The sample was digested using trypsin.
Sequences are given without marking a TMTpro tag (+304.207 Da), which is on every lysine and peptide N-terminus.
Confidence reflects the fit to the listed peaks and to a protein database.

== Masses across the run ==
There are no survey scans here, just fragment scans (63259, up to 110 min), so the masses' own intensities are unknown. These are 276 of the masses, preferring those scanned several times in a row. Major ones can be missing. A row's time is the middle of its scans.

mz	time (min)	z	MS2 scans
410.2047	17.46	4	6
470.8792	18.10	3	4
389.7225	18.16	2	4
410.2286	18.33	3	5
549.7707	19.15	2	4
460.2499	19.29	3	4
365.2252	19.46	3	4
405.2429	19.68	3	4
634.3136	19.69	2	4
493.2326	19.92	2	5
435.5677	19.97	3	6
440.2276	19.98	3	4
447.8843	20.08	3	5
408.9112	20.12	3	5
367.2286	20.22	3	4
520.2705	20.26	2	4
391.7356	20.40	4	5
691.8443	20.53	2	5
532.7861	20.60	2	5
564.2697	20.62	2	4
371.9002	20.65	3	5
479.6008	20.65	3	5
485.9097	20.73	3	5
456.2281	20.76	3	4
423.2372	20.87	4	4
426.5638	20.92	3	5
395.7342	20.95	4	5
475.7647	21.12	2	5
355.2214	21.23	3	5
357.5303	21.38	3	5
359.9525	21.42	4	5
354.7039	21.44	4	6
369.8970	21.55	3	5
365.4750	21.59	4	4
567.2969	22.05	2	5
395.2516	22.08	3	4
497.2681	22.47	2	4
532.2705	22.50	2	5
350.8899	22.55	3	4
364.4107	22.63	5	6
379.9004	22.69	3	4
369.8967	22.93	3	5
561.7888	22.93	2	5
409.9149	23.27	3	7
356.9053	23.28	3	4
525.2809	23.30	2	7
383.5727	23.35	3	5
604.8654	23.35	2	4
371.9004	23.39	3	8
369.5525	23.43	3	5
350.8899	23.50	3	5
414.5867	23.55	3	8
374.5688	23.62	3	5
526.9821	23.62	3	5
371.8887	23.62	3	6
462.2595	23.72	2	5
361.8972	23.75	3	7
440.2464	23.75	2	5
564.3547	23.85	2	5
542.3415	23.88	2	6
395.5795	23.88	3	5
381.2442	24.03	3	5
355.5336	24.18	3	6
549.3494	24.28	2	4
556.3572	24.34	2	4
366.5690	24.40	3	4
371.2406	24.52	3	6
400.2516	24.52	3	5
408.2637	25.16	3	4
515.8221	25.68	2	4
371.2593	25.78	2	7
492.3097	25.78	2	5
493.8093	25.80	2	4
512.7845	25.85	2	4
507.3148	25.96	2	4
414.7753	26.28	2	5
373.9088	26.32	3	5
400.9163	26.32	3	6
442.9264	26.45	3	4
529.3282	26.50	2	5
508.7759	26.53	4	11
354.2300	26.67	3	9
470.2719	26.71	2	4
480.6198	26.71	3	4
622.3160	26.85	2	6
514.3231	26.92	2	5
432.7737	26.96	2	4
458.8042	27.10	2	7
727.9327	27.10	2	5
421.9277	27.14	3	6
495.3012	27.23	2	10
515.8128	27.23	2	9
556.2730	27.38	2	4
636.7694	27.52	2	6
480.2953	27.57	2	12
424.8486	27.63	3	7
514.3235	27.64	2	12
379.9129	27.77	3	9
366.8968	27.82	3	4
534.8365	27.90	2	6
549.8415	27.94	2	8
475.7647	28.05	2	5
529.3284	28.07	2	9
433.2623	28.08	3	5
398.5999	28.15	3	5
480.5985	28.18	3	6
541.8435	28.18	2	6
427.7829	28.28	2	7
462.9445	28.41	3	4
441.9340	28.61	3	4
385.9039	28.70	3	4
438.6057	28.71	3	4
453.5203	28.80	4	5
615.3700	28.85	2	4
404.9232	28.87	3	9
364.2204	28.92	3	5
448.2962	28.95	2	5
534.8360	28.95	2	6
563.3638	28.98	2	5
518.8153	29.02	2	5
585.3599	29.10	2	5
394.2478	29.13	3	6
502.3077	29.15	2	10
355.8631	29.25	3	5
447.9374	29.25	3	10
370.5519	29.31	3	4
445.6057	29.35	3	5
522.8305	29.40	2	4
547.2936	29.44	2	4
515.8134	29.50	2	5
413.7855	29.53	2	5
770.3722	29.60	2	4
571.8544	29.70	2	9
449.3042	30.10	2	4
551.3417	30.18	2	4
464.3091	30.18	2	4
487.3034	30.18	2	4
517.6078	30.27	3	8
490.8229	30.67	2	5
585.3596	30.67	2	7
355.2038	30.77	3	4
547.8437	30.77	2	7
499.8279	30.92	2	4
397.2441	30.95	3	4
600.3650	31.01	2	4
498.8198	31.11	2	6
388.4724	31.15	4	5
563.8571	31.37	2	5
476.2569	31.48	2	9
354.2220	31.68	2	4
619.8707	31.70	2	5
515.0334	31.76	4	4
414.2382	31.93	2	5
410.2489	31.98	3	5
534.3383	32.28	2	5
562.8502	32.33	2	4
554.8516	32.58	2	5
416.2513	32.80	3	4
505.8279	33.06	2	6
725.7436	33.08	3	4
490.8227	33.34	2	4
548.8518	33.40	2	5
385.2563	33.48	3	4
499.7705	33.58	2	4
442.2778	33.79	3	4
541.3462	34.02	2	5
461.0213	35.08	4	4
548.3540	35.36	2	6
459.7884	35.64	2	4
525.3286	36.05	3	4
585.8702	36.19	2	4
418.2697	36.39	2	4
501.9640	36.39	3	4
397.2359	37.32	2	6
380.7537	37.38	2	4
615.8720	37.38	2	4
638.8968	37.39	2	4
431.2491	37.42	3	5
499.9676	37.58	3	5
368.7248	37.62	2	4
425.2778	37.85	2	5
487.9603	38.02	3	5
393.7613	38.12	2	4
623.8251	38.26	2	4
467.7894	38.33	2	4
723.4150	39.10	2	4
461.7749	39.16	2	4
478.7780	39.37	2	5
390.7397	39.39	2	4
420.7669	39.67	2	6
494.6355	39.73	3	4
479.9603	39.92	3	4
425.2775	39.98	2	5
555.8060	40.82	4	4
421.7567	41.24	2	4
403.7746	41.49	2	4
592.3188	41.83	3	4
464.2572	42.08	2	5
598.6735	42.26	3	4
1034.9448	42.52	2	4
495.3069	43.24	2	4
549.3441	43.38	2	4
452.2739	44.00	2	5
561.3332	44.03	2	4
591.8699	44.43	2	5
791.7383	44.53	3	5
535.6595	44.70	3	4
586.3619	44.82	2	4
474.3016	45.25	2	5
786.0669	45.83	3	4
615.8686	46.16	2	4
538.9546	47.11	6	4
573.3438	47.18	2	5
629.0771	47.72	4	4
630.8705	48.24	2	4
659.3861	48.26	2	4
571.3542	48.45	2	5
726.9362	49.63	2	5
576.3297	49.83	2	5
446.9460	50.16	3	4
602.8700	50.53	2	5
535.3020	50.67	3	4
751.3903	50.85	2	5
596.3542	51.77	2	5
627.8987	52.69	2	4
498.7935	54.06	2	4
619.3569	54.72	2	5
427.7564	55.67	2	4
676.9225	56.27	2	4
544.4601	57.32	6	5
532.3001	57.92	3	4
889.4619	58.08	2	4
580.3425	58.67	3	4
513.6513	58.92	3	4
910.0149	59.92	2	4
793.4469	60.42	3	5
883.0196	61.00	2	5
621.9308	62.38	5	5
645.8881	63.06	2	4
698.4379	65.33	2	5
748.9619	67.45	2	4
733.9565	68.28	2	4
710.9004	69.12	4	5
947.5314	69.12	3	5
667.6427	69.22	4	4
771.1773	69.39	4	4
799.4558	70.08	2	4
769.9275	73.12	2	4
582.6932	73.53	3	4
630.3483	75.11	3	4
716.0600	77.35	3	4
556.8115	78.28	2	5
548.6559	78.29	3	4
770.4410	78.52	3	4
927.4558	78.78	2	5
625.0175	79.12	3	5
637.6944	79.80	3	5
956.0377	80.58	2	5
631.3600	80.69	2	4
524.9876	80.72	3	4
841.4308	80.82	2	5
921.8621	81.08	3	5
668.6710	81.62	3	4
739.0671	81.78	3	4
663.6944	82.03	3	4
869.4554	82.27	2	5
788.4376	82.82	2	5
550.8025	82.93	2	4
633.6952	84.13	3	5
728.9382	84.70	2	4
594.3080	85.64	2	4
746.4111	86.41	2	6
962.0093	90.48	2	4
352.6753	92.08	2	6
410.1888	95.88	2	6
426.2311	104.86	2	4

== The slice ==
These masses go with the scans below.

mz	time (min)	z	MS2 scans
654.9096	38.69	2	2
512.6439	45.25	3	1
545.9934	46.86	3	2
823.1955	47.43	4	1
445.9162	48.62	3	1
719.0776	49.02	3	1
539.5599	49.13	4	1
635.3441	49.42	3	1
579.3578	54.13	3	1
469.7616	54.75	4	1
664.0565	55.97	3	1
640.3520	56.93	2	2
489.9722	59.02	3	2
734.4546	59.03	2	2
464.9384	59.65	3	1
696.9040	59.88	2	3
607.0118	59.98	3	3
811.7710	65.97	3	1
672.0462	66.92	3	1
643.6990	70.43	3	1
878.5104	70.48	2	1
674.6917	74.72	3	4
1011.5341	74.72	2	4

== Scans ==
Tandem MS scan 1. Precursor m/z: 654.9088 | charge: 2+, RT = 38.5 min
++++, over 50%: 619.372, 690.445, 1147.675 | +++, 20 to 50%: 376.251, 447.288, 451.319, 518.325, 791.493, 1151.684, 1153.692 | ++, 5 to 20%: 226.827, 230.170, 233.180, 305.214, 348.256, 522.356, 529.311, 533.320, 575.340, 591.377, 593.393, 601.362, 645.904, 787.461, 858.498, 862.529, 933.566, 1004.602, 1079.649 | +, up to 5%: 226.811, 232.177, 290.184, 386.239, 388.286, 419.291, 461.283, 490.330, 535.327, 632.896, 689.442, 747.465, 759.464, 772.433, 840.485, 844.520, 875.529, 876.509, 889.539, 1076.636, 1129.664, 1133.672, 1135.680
Peptide call: AAATPAAK
Estimated probability: 99%
Competing matches: none close
Assigned peaks: 305.214 -> cleaved tag | 348.256 -> a(1) | 376.251 -> b(1) | 419.291 -> a(2) | 447.288 -> b(2) | 451.319 -> y(1) | 490.330 -> a(3) | 518.325 -> b(3) | 522.356 -> y(2) | 591.377 -> a(4) | 593.393 -> y(3) | 601.362 -> b(4)-H2O | 619.372 -> b(4) | 645.904 -> precursor-H2O^2 | 690.445 -> y(4) | 759.464 -> a(6) | 787.461 -> b(6) | 791.493 -> y(5) | 840.485 -> b(7)-H2O | 844.520 -> y(6)-H2O | 858.498 -> b(7) | 862.529 -> y(6) | 933.566 -> y(7)

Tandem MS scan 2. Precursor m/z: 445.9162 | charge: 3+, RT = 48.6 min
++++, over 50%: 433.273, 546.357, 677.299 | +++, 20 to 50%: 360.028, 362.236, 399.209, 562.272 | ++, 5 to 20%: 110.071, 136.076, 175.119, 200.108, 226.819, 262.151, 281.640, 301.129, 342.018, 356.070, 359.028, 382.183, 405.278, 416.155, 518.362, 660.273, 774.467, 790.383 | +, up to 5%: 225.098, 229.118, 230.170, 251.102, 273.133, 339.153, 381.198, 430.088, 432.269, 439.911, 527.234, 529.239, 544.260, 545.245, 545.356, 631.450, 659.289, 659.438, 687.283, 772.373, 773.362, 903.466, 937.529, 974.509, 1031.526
Peptide call: GALLDYHSR
Estimated probability: 99%
Competing matches: none close
Assigned peaks: 110.071 -> H immonium | 136.076 -> Y immonium | 175.119 -> y(1) | 200.108 -> y(3)^2 | 225.098 -> int. HS | 229.118 -> int. LD | 262.151 -> y(2) | 273.133 -> int. YH-CO | 281.640 -> y(4)^2 | 301.129 -> int. YH | 339.153 -> y(5)^2 | 362.236 -> b(1) | 381.198 -> y(3)-H2O | 382.183 -> y(3)-NH3 | 399.209 -> y(3) | 405.278 -> a(2) | 416.155 -> int. DYH | 433.273 -> b(2) | 439.911 -> precursor-H2O^3 | 518.362 -> a(3) | 529.239 -> int. LDYH | 544.260 -> y(4)-H2O | 545.245 -> y(4)-NH3 | 546.357 -> b(3) | 562.272 -> y(4) | 659.289 -> y(5)-H2O | 659.438 -> b(4) | 660.273 -> y(5)-NH3 | 677.299 -> y(5) | 772.373 -> y(6)-H2O | 773.362 -> y(6)-NH3 | 774.467 -> b(5) | 790.383 -> y(6) | 903.466 -> y(7) | 937.529 -> b(6) | 974.509 -> y(8)

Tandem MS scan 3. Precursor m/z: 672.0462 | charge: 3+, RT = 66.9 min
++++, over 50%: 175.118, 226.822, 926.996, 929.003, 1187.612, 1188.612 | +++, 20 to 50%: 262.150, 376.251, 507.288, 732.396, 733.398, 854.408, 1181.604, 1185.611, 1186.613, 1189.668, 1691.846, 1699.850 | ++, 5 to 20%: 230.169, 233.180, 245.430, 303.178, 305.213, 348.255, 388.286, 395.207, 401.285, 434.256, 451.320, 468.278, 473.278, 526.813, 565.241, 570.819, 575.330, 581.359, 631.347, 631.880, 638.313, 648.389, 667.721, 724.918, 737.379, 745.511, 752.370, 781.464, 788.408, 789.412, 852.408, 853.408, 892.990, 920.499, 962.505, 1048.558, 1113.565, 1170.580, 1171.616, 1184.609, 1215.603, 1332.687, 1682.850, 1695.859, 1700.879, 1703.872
Peptide call: GEEKPIWIYDR
Estimated probability: 90%
Competing matches: none close
Assigned peaks: 175.118 -> y(1) | 305.213 -> cleaved tag | 526.813 -> b(4)^2 | 631.880 -> b(6)^2 | 724.918 -> b(7)^2 | 752.370 -> y(5) | 781.464 -> b(8)^2 | 920.499 -> b(10)^2 | 962.505 -> y(7)

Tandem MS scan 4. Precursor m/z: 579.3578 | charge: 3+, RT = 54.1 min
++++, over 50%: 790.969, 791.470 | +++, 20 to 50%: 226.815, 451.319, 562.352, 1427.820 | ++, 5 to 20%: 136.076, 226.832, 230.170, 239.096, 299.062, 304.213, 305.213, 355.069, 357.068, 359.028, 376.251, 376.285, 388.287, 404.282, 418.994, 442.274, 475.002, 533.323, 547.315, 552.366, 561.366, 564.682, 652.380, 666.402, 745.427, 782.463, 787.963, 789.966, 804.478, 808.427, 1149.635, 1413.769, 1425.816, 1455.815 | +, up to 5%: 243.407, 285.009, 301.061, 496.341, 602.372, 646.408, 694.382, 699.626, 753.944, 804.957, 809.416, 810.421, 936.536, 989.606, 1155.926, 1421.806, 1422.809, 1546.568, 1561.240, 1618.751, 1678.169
Peptide call: VEITGPVERK
Estimated probability: 90%
Competing matches: none close
Assigned peaks: 304.213 -> y(2)^2 | 305.213 -> cleaved tag | 376.285 -> a(1) | 404.282 -> b(1) | 451.319 -> y(1) | 533.323 -> b(2) | 602.372 -> y(8)^2 | 646.408 -> b(3) | 804.478 -> b(5) | 989.606 -> y(6)

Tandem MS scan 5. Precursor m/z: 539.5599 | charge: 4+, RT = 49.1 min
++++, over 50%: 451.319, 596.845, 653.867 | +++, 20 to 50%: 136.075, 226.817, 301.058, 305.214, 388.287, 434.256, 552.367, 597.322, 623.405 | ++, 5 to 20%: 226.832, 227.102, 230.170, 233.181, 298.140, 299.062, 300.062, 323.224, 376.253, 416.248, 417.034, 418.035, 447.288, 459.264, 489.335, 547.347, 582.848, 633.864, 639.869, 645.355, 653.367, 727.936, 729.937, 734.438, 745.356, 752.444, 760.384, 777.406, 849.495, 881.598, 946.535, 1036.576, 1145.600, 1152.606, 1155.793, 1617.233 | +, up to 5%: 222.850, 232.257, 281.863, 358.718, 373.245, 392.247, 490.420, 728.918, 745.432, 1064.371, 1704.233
Peptide call: EYYKNPEATK
Estimated probability: 99%
Competing matches: none close
Assigned peaks: 136.075 -> Y immonium | 227.102 -> int. PE | 298.140 -> int. PEA | 305.214 -> cleaved tag | 416.248 -> y(5)-H2O^2 | 434.256 -> b(1) | 451.319 -> y(1) | 547.347 -> int. KN | 552.367 -> y(2) | 596.845 -> b(4)^2 | 597.322 -> b(2) | 623.405 -> y(3) | 645.355 -> b(5)-NH3^2 | 653.867 -> b(5)^2 | 734.438 -> y(4)-H2O | 752.444 -> y(4) | 760.384 -> b(3) | 849.495 -> y(5)

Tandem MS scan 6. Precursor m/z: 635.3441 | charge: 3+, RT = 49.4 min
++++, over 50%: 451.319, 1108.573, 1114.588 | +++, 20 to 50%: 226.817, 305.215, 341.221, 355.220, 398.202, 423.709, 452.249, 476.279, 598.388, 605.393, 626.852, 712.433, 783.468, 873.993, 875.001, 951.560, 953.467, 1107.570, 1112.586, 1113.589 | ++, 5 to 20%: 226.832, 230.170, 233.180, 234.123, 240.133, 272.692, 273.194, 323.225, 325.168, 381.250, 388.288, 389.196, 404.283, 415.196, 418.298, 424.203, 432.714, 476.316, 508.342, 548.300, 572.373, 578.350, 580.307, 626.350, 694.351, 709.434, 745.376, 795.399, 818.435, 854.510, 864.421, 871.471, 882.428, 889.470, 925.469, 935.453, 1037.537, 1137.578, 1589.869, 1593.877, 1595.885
Peptide call: M[Oxidation]QNTSAPAANFK
Estimated probability: 99%
Competing matches: none close
Assigned peaks: 240.133 -> int. APA | 305.215 -> cleaved tag | 451.319 -> y(1) | 452.249 -> b(1) | 476.279 -> y(6)^2 | 580.307 -> b(2) | 598.388 -> y(2) | 694.351 -> b(3) | 712.433 -> y(3) | 783.468 -> y(4) | 795.399 -> b(4) | 818.435 -> b(5)-CH4SO | 854.510 -> y(5) | 864.421 -> b(5)-H2O | 882.428 -> b(5) | 889.470 -> b(6)-CH4SO | 925.469 -> a(6) | 935.453 -> b(6)-H2O | 951.560 -> y(6) | 953.467 -> b(6)

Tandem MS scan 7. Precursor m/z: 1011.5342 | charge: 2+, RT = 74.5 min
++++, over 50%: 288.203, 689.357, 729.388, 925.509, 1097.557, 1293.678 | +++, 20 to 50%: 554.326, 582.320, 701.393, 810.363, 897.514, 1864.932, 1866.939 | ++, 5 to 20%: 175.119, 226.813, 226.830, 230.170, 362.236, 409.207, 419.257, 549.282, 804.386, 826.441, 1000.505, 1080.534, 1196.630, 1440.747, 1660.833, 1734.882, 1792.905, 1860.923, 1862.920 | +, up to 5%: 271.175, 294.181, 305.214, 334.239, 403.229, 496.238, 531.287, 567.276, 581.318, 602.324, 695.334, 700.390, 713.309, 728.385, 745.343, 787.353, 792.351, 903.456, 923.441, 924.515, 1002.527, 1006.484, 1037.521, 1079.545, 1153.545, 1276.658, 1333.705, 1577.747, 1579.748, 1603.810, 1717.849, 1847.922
Peptide call: GGYFPVPPVDSAQDIR
Estimated probability: 99%
Competing matches: none close
Assigned peaks: 175.119 -> y(1) | 271.175 -> y(2)-NH3 | 288.203 -> y(2) | 294.181 -> int. PVP | 305.214 -> cleaved tag | 334.239 -> a(1) | 362.236 -> b(1) | 403.229 -> y(3) | 409.207 -> int. PPVD | 419.257 -> b(2) | 496.238 -> int. PPVDS | 531.287 -> y(4) | 549.282 -> y(10)^2 | 554.326 -> a(3) | 567.276 -> int. PPVDSA | 582.320 -> b(3) | 602.324 -> y(5) | 689.357 -> y(6) | 701.393 -> a(4) | 729.388 -> b(4) | 787.353 -> y(7)-NH3 | 804.386 -> y(7) | 826.441 -> b(5) | 897.514 -> a(6) | 903.456 -> y(8) | 925.509 -> b(6) | 1000.505 -> y(9) | 1002.527 -> precursor-H2O^2 | 1079.545 -> y(10)-H2O | 1080.534 -> y(10)-NH3 | 1097.557 -> y(10) | 1196.630 -> y(11) | 1276.658 -> y(12)-NH3 | 1293.678 -> y(12) | 1333.705 -> b(10) | 1440.747 -> y(13) | 1603.810 -> y(14) | 1660.833 -> y(15) | 1717.849 -> b(14)-NH3

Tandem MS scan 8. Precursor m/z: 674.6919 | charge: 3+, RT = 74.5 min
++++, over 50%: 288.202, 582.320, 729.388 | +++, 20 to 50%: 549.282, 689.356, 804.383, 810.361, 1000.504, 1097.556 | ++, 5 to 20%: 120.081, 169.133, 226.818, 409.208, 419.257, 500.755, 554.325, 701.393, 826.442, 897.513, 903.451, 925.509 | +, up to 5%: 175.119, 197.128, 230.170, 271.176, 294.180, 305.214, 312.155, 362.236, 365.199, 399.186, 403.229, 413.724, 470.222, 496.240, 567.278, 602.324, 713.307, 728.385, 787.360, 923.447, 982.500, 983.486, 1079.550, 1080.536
The same neutral mass as scan 7, at another charge and at about the same time. The peaks in common include that scan's y(3), y(5), y(6), y(7), y(8), y(9), y(10) and y(10)^2.
Peptide call: GGYFPVPPVDSAQDIR
Estimated probability: 99%
Competing matches: none close
Assigned peaks: 120.081 -> F immonium | 169.133 -> int. PV-CO | 175.119 -> y(1) | 197.128 -> int. PV | 271.176 -> y(2)-NH3 | 288.202 -> y(2) | 294.180 -> int. PVP | 305.214 -> cleaved tag | 312.155 -> int. PVD | 362.236 -> b(1) | 399.186 -> int. PVDS | 403.229 -> y(3) | 409.208 -> int. PPVD | 419.257 -> b(2) | 470.222 -> int. PVDSA | 496.240 -> int. PPVDS | 500.755 -> y(9)^2 | 549.282 -> y(10)^2 | 554.325 -> a(3) | 567.278 -> int. PPVDSA | 582.320 -> b(3) | 602.324 -> y(5) | 689.356 -> y(6) | 701.393 -> a(4) | 729.388 -> b(4) | 787.360 -> y(7)-NH3 | 804.383 -> y(7) | 826.442 -> b(5) | 897.513 -> a(6) | 903.451 -> y(8) | 925.509 -> b(6) | 982.500 -> y(9)-H2O | 983.486 -> y(9)-NH3 | 1000.504 -> y(9) | 1079.550 -> y(10)-H2O | 1080.536 -> y(10)-NH3 | 1097.556 -> y(10)

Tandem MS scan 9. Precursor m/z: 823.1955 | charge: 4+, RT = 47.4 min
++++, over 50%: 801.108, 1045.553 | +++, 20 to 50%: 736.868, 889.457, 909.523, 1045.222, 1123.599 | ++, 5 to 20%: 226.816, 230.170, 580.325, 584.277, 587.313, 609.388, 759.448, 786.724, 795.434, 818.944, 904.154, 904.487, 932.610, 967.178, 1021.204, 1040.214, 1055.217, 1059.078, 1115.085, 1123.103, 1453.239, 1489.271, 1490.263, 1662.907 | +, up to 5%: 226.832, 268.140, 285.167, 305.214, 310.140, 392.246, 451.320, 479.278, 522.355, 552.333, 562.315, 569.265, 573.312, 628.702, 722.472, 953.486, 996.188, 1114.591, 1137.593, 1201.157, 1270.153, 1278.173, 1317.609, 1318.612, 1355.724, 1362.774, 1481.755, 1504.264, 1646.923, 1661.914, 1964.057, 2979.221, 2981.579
Peptide call: SSTPPDQRPSDQTAPGTSSRPILSAK
Estimated probability: 90%
Competing matches: none close
Assigned peaks: 285.167 -> int. QR | 305.214 -> cleaved tag | 310.140 -> int. PPD | 392.246 -> b(1) | 451.320 -> y(1) | 479.278 -> b(2) | 522.355 -> y(2) | 552.333 -> a(3) | 562.315 -> b(3)-H2O | 580.325 -> b(3) | 587.313 -> b(8)^2 | 609.388 -> y(3) | 722.472 -> y(4) | 736.868 -> b(11)^2 | 759.448 -> y(12)^2 | 786.724 -> b(20)^3 | 801.108 -> y(20)^3 | 818.944 -> precursor-NH3^4 | 889.457 -> b(6) | 904.154 -> y(23)^3 | 904.487 -> y(23)^3 isotope | 909.523 -> y(15)^2 | 932.610 -> y(6) | 1059.078 -> y(18)^2 | 1201.157 -> y(20)^2 | 1355.724 -> y(23)^2

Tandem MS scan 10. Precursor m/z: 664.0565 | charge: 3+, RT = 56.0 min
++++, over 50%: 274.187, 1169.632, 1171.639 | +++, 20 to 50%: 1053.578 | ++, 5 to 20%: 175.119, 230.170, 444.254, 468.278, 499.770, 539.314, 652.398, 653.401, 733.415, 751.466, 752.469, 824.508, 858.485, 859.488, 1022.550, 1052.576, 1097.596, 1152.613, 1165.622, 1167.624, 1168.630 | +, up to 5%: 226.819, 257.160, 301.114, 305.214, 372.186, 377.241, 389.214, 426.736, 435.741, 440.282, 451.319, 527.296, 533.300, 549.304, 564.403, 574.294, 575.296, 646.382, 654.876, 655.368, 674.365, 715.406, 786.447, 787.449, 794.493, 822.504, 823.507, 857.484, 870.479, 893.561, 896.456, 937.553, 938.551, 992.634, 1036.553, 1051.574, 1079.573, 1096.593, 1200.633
Peptide call: NNLSHQVVTEIK
Estimated probability: 90%
Competing matches: none close
Assigned peaks: 305.214 -> cleaved tag | 426.736 -> b(5)-H2O^2 | 435.741 -> b(5)^2 | 451.319 -> y(1) | 499.770 -> b(6)^2 | 533.300 -> b(2) | 549.304 -> b(7)^2 | 564.403 -> y(2) | 646.382 -> b(3) | 715.406 -> b(4)-H2O | 733.415 -> b(4) | 794.493 -> y(4) | 870.479 -> b(5) | 893.561 -> y(5) | 992.634 -> y(6) | 1097.596 -> b(7)
Probable second peptide in the scan: YAIVANDVR (2+, m/z 662.88): 175.119 -> y(1) | 274.187 -> y(2) | 389.214 -> y(3) | 539.314 -> b(2) | 574.294 -> y(5) | 652.398 -> b(3) | 751.466 -> b(4) | 786.447 -> y(7) | 822.504 -> b(5) | 857.484 -> y(8) | 1051.574 -> b(7)

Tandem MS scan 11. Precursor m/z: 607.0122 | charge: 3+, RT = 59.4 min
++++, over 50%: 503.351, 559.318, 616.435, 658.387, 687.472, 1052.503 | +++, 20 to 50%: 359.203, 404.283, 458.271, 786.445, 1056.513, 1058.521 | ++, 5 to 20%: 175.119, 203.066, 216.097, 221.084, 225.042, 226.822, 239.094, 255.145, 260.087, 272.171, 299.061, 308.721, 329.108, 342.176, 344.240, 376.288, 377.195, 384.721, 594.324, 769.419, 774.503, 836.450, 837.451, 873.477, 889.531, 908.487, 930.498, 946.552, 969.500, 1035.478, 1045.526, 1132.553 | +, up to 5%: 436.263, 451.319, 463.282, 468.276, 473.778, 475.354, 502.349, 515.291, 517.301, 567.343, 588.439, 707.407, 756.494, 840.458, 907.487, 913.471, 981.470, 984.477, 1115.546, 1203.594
Peptide call: RGNTGRSQVAEALR
Estimated probability: 99%
Competing matches: none close
Assigned peaks: 175.119 -> y(1) | 384.721 -> y(7)-H2O^2 | 473.778 -> b(6)^2 | 515.291 -> y(9)^2 | 559.318 -> y(5) | 594.324 -> y(11)^2 | 658.387 -> y(6) | 769.419 -> y(7)-NH3 | 786.445 -> y(7) | 873.477 -> y(8) | 946.552 -> b(6)

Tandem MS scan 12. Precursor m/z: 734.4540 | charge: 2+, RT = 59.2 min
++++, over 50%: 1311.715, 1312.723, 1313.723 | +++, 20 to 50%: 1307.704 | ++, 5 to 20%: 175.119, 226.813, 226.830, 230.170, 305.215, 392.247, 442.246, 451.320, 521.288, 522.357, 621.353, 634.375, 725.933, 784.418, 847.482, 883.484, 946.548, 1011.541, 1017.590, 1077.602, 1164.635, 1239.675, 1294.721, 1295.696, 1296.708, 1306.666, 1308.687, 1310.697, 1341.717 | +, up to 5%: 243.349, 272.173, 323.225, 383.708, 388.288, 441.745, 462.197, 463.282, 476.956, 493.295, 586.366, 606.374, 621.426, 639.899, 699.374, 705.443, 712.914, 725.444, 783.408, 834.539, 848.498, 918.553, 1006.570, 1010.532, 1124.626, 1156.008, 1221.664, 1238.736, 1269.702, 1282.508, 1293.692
Peptide call: SELVNVAK
Estimated probability: 99%
Competing matches: none close
Assigned peaks: 305.215 -> cleaved tag | 392.247 -> b(1) | 451.320 -> y(1) | 493.295 -> a(2) | 521.288 -> b(2) | 522.357 -> y(2) | 606.374 -> a(3) | 621.426 -> y(3) | 634.375 -> b(3) | 725.444 -> precursor-H2O^2 | 834.539 -> y(5) | 847.482 -> b(5) | 918.553 -> a(6) | 946.548 -> b(6) | 1017.590 -> b(7)
Probable second peptide in the scan: SAGTYVQIVAR (2+, m/z 734.93): 175.119 -> y(1) | 463.282 -> b(2) | 586.366 -> y(5) | 621.353 -> b(4) | 784.418 -> b(5) | 848.498 -> y(7) | 883.484 -> b(6) | 1006.570 -> y(9) | 1011.541 -> b(7) | 1077.602 -> y(10) | 1124.626 -> b(8)

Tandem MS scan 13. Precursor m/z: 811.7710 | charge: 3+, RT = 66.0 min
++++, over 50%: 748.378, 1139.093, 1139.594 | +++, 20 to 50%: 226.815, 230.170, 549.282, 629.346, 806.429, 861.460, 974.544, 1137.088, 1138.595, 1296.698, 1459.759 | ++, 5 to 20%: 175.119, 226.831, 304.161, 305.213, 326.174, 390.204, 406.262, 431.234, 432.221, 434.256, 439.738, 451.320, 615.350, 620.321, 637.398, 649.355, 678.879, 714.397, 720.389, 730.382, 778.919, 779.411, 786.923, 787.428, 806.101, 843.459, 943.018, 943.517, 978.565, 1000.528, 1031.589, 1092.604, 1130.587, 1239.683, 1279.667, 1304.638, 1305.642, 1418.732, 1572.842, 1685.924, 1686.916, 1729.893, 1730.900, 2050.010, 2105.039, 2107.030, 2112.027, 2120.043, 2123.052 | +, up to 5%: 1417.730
Peptide call: EDAQLLYGFNNKQER
Estimated probability: 99%
Competing matches: none close
Assigned peaks: 175.119 -> y(1) | 304.161 -> y(2) | 305.213 -> cleaved tag | 406.262 -> a(1) | 432.221 -> y(3) | 434.256 -> b(1) | 549.282 -> b(2) | 620.321 -> b(3) | 730.382 -> y(9)^2 | 748.378 -> b(4) | 786.923 -> y(10)^2 | 787.428 -> y(10)^2 isotope | 806.101 -> precursor-NH3^3 | 806.429 -> precursor-NH3^3 isotope | 843.459 -> y(11)^2 | 861.460 -> b(5) | 943.018 -> y(13)^2 | 943.517 -> y(13)^2 isotope | 974.544 -> b(6) | 978.565 -> y(5) | 1000.528 -> y(14)^2 | 1092.604 -> y(6) | 1239.683 -> y(7) | 1279.667 -> y(8)-NH3 | 1296.698 -> y(8) | 1459.759 -> y(9) | 1572.842 -> y(10) | 1685.924 -> y(11) | 1686.916 -> y(11) isotope

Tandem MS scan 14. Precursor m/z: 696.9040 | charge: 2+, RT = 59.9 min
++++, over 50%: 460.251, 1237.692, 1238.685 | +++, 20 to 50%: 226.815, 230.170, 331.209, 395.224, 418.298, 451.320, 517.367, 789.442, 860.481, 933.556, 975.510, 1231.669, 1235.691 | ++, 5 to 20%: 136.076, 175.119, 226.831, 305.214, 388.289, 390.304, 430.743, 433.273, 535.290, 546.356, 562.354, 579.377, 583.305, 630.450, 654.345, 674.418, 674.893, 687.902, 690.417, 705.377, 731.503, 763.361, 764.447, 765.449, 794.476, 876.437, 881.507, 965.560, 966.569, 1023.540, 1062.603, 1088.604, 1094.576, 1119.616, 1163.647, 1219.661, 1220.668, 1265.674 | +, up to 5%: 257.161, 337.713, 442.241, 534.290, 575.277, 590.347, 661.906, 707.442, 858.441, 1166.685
Peptide call: LVITSDEGVR
Estimated probability: 99%
Competing matches: none close
Assigned peaks: 175.119 -> y(1) | 257.161 -> y(2)-NH3 | 305.214 -> cleaved tag | 331.209 -> y(3) | 390.304 -> a(1) | 418.298 -> b(1) | 442.241 -> y(4)-H2O | 460.251 -> y(4) | 517.367 -> b(2) | 575.277 -> y(5) | 630.450 -> b(3) | 687.902 -> precursor-H2O^2 | 731.503 -> b(4) | 763.361 -> y(7) | 876.437 -> y(8) | 933.556 -> b(6) | 975.510 -> y(9) | 1062.603 -> b(7) | 1119.616 -> b(8)

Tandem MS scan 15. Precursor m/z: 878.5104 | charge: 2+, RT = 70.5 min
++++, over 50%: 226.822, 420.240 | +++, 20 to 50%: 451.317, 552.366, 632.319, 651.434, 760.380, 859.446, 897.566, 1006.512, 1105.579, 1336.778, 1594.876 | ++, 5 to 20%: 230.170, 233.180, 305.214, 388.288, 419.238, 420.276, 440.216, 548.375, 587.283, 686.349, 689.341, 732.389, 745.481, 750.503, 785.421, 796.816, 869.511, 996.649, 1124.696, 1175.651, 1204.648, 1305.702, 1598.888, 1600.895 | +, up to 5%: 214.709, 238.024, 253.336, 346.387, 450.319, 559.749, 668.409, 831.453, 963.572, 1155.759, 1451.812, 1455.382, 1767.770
Peptide call: DPDGAVFVVTK
Estimated probability: 99%
Competing matches: none close
Assigned peaks: 305.214 -> cleaved tag | 420.240 -> b(1) | 440.216 -> int. PDGAV | 451.317 -> y(1) | 552.366 -> y(2) | 587.283 -> int. PDGAVF | 632.319 -> b(3) | 651.434 -> y(3) | 689.341 -> b(4) | 750.503 -> y(4) | 760.380 -> b(5) | 831.453 -> a(6) | 859.446 -> b(6) | 869.511 -> precursor-H2O^2 | 897.566 -> y(5) | 1006.512 -> b(7) | 1105.579 -> b(8) | 1124.696 -> y(8) | 1204.648 -> b(9) | 1305.702 -> b(10) | 1336.778 -> y(10)

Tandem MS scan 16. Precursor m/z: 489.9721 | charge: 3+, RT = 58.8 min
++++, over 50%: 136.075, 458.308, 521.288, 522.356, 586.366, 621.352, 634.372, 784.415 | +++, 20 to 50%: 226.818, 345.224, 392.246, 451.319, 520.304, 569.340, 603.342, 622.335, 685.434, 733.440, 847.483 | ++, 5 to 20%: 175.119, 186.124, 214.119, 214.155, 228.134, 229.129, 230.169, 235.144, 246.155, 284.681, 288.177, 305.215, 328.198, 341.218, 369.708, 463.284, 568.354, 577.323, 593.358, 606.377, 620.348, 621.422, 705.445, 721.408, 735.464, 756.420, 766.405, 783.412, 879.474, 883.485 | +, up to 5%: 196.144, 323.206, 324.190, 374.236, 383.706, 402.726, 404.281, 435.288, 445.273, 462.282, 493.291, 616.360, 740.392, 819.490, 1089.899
The same neutral mass as scan 12, in a different charge state and at about the same time. Shared peaks include that scan's b(1), b(2), b(3), b(5), y(1), y(2) and y(3).
Peptide call: SELVNVAK
Estimated probability: 99%
Competing matches: none close
Assigned peaks: 305.215 -> cleaved tag | 392.246 -> b(1) | 451.319 -> y(1) | 493.291 -> a(2) | 521.288 -> b(2) | 522.356 -> y(2) | 606.377 -> a(3) | 616.360 -> b(3)-H2O | 621.422 -> y(3) | 634.372 -> b(3) | 705.445 -> a(4) | 733.440 -> b(4) | 735.464 -> y(4) | 819.490 -> a(5) | 847.483 -> b(5)
Probable second peptide in the scan: SAGTYVQIVAR (3+, m/z 490.29): 175.119 -> y(1) | 246.155 -> y(2) | 345.224 -> y(3) | 458.308 -> y(4) | 463.284 -> b(2) | 520.304 -> b(3) | 586.366 -> y(5) | 621.352 -> b(4) | 685.434 -> y(6) | 784.415 -> b(5) | 883.485 -> b(6)

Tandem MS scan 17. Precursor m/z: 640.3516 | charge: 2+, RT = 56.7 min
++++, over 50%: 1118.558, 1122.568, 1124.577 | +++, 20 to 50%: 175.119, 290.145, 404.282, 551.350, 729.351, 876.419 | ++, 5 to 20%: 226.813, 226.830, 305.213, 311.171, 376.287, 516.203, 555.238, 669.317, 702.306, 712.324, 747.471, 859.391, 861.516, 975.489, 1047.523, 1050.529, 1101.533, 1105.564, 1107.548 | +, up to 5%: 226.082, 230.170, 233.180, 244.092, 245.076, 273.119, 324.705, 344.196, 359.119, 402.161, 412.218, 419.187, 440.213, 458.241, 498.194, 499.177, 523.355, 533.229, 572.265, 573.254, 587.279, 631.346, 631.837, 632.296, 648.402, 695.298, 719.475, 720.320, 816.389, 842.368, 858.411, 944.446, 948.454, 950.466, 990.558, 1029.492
Peptide call: VFPVNEDR
Estimated probability: 99%
Competing matches: none close
Assigned peaks: 175.119 -> y(1) | 226.082 -> int. NE-H2O | 244.092 -> int. NE | 245.076 -> int. ED | 273.119 -> y(2)-NH3 | 290.145 -> y(2) | 305.213 -> cleaved tag | 311.171 -> int. PVN | 344.196 -> int. FPV | 359.119 -> int. NED | 376.287 -> a(1) | 402.161 -> y(3)-NH3 | 404.282 -> b(1) | 419.187 -> y(3) | 440.213 -> int. PVNE | 458.241 -> int. FPVN | 516.203 -> y(4)-NH3 | 523.355 -> a(2) | 533.229 -> y(4) | 551.350 -> b(2) | 555.238 -> int. PVNED | 631.346 -> precursor-H2O^2 | 631.837 -> precursor-NH3^2 | 632.296 -> y(5) | 648.402 -> b(3) | 712.324 -> y(6)-NH3 | 719.475 -> a(4) | 729.351 -> y(6) | 747.471 -> b(4) | 858.411 -> y(7)-H2O | 859.391 -> y(7)-NH3 | 861.516 -> b(5) | 876.419 -> y(7) | 990.558 -> b(6)

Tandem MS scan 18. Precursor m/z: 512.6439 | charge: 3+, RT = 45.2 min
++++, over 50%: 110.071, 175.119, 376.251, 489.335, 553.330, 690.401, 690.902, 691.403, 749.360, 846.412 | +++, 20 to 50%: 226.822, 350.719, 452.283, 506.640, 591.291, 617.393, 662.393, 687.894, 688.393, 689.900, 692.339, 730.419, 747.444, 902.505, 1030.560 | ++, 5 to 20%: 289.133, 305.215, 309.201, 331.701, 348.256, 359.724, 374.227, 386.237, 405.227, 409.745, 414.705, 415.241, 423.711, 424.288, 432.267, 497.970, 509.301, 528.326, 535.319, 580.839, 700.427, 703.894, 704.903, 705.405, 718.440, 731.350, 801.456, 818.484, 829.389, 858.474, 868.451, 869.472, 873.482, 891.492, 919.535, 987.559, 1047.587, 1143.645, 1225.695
Peptide call: AIQTATTITRR
Estimated probability: 99%
Competing matches: none close
Assigned peaks: 175.119 -> y(1) | 305.215 -> cleaved tag | 348.256 -> a(1) | 374.227 -> y(6)^2 | 376.251 -> b(1) | 409.745 -> y(7)^2 | 415.241 -> y(3)-NH3 | 432.267 -> y(3) | 489.335 -> b(2) | 506.640 -> precursor-H2O^3 | 528.326 -> y(4)-NH3 | 580.839 -> y(10)^2 | 617.393 -> b(3) | 700.427 -> b(4)-H2O | 718.440 -> b(4) | 730.419 -> y(6)-NH3 | 747.444 -> y(6) | 801.456 -> y(7)-NH3 | 818.484 -> y(7) | 902.505 -> y(8)-NH3 | 919.535 -> y(8) | 1030.560 -> y(9)-NH3 | 1047.587 -> y(9) | 1143.645 -> y(10)-NH3
Probable second peptide in the scan: FTHPGTGEVMR (3+, m/z 512.60): 405.227 -> y(3) | 553.330 -> b(2) | 591.291 -> y(5) | 692.339 -> y(6) | 749.360 -> y(7) | 846.412 -> y(8)

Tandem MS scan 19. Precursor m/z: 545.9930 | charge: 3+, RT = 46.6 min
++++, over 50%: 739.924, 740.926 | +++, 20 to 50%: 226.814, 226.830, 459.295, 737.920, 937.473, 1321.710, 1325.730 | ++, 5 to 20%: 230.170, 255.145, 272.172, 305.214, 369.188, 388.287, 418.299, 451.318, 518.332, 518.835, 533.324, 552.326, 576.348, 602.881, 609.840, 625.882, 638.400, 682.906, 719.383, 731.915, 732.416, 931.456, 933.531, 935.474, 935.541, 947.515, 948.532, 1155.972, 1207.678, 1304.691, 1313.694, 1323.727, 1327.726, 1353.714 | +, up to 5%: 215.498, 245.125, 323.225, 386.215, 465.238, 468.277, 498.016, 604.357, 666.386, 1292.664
Peptide call: IDADKVNPR
Estimated probability: 99%
Competing matches: none close
Assigned peaks: 255.145 -> y(2)-NH3 | 272.172 -> y(2) | 305.214 -> cleaved tag | 369.188 -> y(3)-NH3 | 386.215 -> y(3) | 418.299 -> b(1) | 459.295 -> y(5)^2 | 533.324 -> b(2) | 552.326 -> y(7)^2 | 576.348 -> b(5)^2 | 604.357 -> b(3) | 609.840 -> y(8)^2 | 625.882 -> b(6)^2 | 682.906 -> b(7)^2 | 719.383 -> b(4)

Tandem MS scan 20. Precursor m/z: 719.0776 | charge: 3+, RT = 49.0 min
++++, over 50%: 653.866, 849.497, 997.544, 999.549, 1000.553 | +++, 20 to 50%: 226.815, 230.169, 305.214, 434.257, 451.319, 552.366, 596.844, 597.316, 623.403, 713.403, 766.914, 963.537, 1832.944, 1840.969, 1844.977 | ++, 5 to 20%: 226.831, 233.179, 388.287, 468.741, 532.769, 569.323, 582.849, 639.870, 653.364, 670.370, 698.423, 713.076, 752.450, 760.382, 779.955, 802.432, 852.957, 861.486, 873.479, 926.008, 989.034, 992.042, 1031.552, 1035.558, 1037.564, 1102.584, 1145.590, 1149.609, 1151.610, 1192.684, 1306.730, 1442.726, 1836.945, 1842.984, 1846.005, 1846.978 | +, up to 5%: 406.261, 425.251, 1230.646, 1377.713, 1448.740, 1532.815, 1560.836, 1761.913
The same neutral mass as scan 5, in a different charge state and at about the same time. The peaks in common include that scan's b(3), b(4)^2, b(5)^2, y(1), y(2), y(3), y(4) and y(5).
Peptide call: EYYKNPEATK
Estimated probability: 99%
Competing matches: none close
Assigned peaks: 305.214 -> cleaved tag | 406.261 -> a(1) | 425.251 -> y(5)^2 | 434.257 -> b(1) | 451.319 -> y(1) | 552.366 -> y(2) | 569.323 -> a(2) | 596.844 -> b(4)^2 | 597.316 -> b(2) | 623.403 -> y(3) | 653.866 -> b(5)^2 | 698.423 -> y(7)^2 | 713.076 -> precursor-H2O^3 | 713.403 -> precursor-NH3^3 | 752.450 -> y(4) | 760.382 -> b(3) | 766.914 -> b(7)^2 | 779.955 -> y(8)^2 | 802.432 -> b(8)^2 | 849.497 -> y(5) | 852.957 -> b(9)^2 | 861.486 -> y(9)^2 | 963.537 -> y(6) | 1192.684 -> b(4) | 1306.730 -> b(5) | 1532.815 -> b(7)
Probable second peptide in the scan: YTTHEQFKQQTAESQAVIR (4+, m/z 719.14): 670.370 -> b(3) | 873.479 -> y(8) | 1102.584 -> y(10) | 1230.646 -> y(11)

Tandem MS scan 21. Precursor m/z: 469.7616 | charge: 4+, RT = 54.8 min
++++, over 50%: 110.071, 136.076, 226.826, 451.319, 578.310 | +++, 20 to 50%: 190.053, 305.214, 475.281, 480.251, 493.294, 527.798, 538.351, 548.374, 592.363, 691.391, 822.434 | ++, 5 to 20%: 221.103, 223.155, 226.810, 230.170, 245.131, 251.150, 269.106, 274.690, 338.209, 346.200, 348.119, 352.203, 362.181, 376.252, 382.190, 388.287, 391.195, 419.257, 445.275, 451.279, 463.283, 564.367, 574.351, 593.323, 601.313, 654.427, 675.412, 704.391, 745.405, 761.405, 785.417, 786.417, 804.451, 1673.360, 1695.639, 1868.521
Peptide call: ASDLMHLEHSK
Estimated probability: 99%
Competing matches: none close
Assigned peaks: 110.071 -> H immonium | 223.155 -> int. HL-CO | 245.131 -> int. LM | 251.150 -> int. HL | 269.106 -> int. MH | 305.214 -> cleaved tag | 338.209 -> y(3)^2 | 352.203 -> y(6)^3 | 376.252 -> b(1) | 382.190 -> int. LMH | 445.275 -> b(2)-H2O | 451.319 -> y(1) | 463.283 -> b(2) | 480.251 -> b(6)^2 | 527.798 -> y(6)^2 | 538.351 -> y(2) | 578.310 -> b(3) | 593.323 -> y(7)^2 | 601.313 -> b(8)^2 | 675.412 -> y(3) | 691.391 -> b(4) | 804.451 -> y(4) | 822.434 -> b(5)

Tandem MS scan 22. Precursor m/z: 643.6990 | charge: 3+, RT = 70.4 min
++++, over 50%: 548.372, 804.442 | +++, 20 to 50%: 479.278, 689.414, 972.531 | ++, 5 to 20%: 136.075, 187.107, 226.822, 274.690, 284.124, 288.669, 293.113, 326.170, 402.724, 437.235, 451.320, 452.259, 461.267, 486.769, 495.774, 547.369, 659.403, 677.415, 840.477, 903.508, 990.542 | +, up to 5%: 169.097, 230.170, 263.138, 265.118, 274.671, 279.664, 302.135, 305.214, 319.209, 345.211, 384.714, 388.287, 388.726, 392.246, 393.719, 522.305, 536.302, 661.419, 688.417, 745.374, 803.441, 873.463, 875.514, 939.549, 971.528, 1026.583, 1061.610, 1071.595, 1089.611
Peptide call: SSPLDVSVYEPK
Estimated probability: 99%
Competing matches: none close
Assigned peaks: 136.075 -> Y immonium | 169.097 -> int. VS-H2O | 187.107 -> int. VS | 263.138 -> int. VY | 265.118 -> int. YE-CO | 274.690 -> y(2)^2 | 284.124 -> int. DVS-H2O | 293.113 -> int. YE | 302.135 -> int. DVS | 305.214 -> cleaved tag | 326.170 -> int. PLD | 392.246 -> b(1) | 451.320 -> y(1) | 461.267 -> b(2)-H2O | 479.278 -> b(2) | 548.372 -> y(2) | 659.403 -> y(3)-H2O | 661.419 -> a(4) | 677.415 -> y(3) | 689.414 -> b(4) | 804.442 -> b(5) | 840.477 -> y(4) | 875.514 -> a(6) | 903.508 -> b(6) | 939.549 -> y(5) | 972.531 -> b(7)-H2O | 990.542 -> b(7) | 1026.583 -> y(6) | 1061.610 -> a(8) | 1071.595 -> b(8)-H2O | 1089.611 -> b(8)

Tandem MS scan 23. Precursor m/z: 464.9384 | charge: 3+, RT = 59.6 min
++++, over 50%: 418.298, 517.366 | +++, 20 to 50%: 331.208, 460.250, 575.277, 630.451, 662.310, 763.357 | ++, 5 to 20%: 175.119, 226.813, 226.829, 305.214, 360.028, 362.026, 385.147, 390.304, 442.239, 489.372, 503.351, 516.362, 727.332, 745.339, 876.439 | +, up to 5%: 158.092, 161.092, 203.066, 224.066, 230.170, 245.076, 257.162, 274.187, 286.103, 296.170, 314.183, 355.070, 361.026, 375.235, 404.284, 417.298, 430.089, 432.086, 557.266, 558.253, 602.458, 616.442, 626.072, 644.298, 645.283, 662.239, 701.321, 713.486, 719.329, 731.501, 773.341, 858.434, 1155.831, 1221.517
The same neutral mass as scan 14, at another charge and at about the same time. Shared peaks include scan 14's b(3), b(4), y(1), y(3), y(4), y(5), y(7) and y(8).
Peptide call: LVITSDEGVR
Estimated probability: 99%
Competing matches: none close
Assigned peaks: 158.092 -> y(1)-NH3 | 175.119 -> y(1) | 203.066 -> int. SD | 245.076 -> int. DE | 257.162 -> y(2)-NH3 | 274.187 -> y(2) | 305.214 -> cleaved tag | 314.183 -> y(3)-NH3 | 331.208 -> y(3) | 390.304 -> a(1) | 418.298 -> b(1) | 442.239 -> y(4)-H2O | 460.250 -> y(4) | 489.372 -> a(2) | 517.366 -> b(2) | 557.266 -> y(5)-H2O | 558.253 -> y(5)-NH3 | 575.277 -> y(5) | 602.458 -> a(3) | 630.451 -> b(3) | 644.298 -> y(6)-H2O | 645.283 -> y(6)-NH3 | 662.310 -> y(6) | 713.486 -> b(4)-H2O | 731.501 -> b(4) | 745.339 -> y(7)-H2O | 763.357 -> y(7) | 858.434 -> y(8)-H2O | 876.439 -> y(8)

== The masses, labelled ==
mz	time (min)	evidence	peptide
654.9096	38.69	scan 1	AAATPAAK
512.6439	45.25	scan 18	AIQTATTITRR
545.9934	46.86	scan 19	IDADKVNPR
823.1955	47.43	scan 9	SSTPPDQRPSDQTAPGTSSRPILSAK
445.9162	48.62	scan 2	GALLDYHSR
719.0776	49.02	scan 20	EYYKNPEATK
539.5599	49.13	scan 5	EYYKNPEATK
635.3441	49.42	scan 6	M[Oxidation]QNTSAPAANFK
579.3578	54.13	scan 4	VEITGPVERK
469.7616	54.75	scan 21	ASDLMHLEHSK
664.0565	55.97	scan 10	NNLSHQVVTEIK
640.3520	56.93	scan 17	VFPVNEDR
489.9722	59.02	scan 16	SELVNVAK
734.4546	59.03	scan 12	SELVNVAK
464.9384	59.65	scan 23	LVITSDEGVR
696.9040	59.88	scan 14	LVITSDEGVR
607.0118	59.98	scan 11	RGNTGRSQVAEALR
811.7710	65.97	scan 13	EDAQLLYGFNNKQER
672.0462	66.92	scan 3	GEEKPIWIYDR
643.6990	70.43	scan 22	SSPLDVSVYEPK
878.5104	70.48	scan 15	DPDGAVFVVTK
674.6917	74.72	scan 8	GGYFPVPPVDSAQDIR
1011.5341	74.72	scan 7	GGYFPVPPVDSAQDIR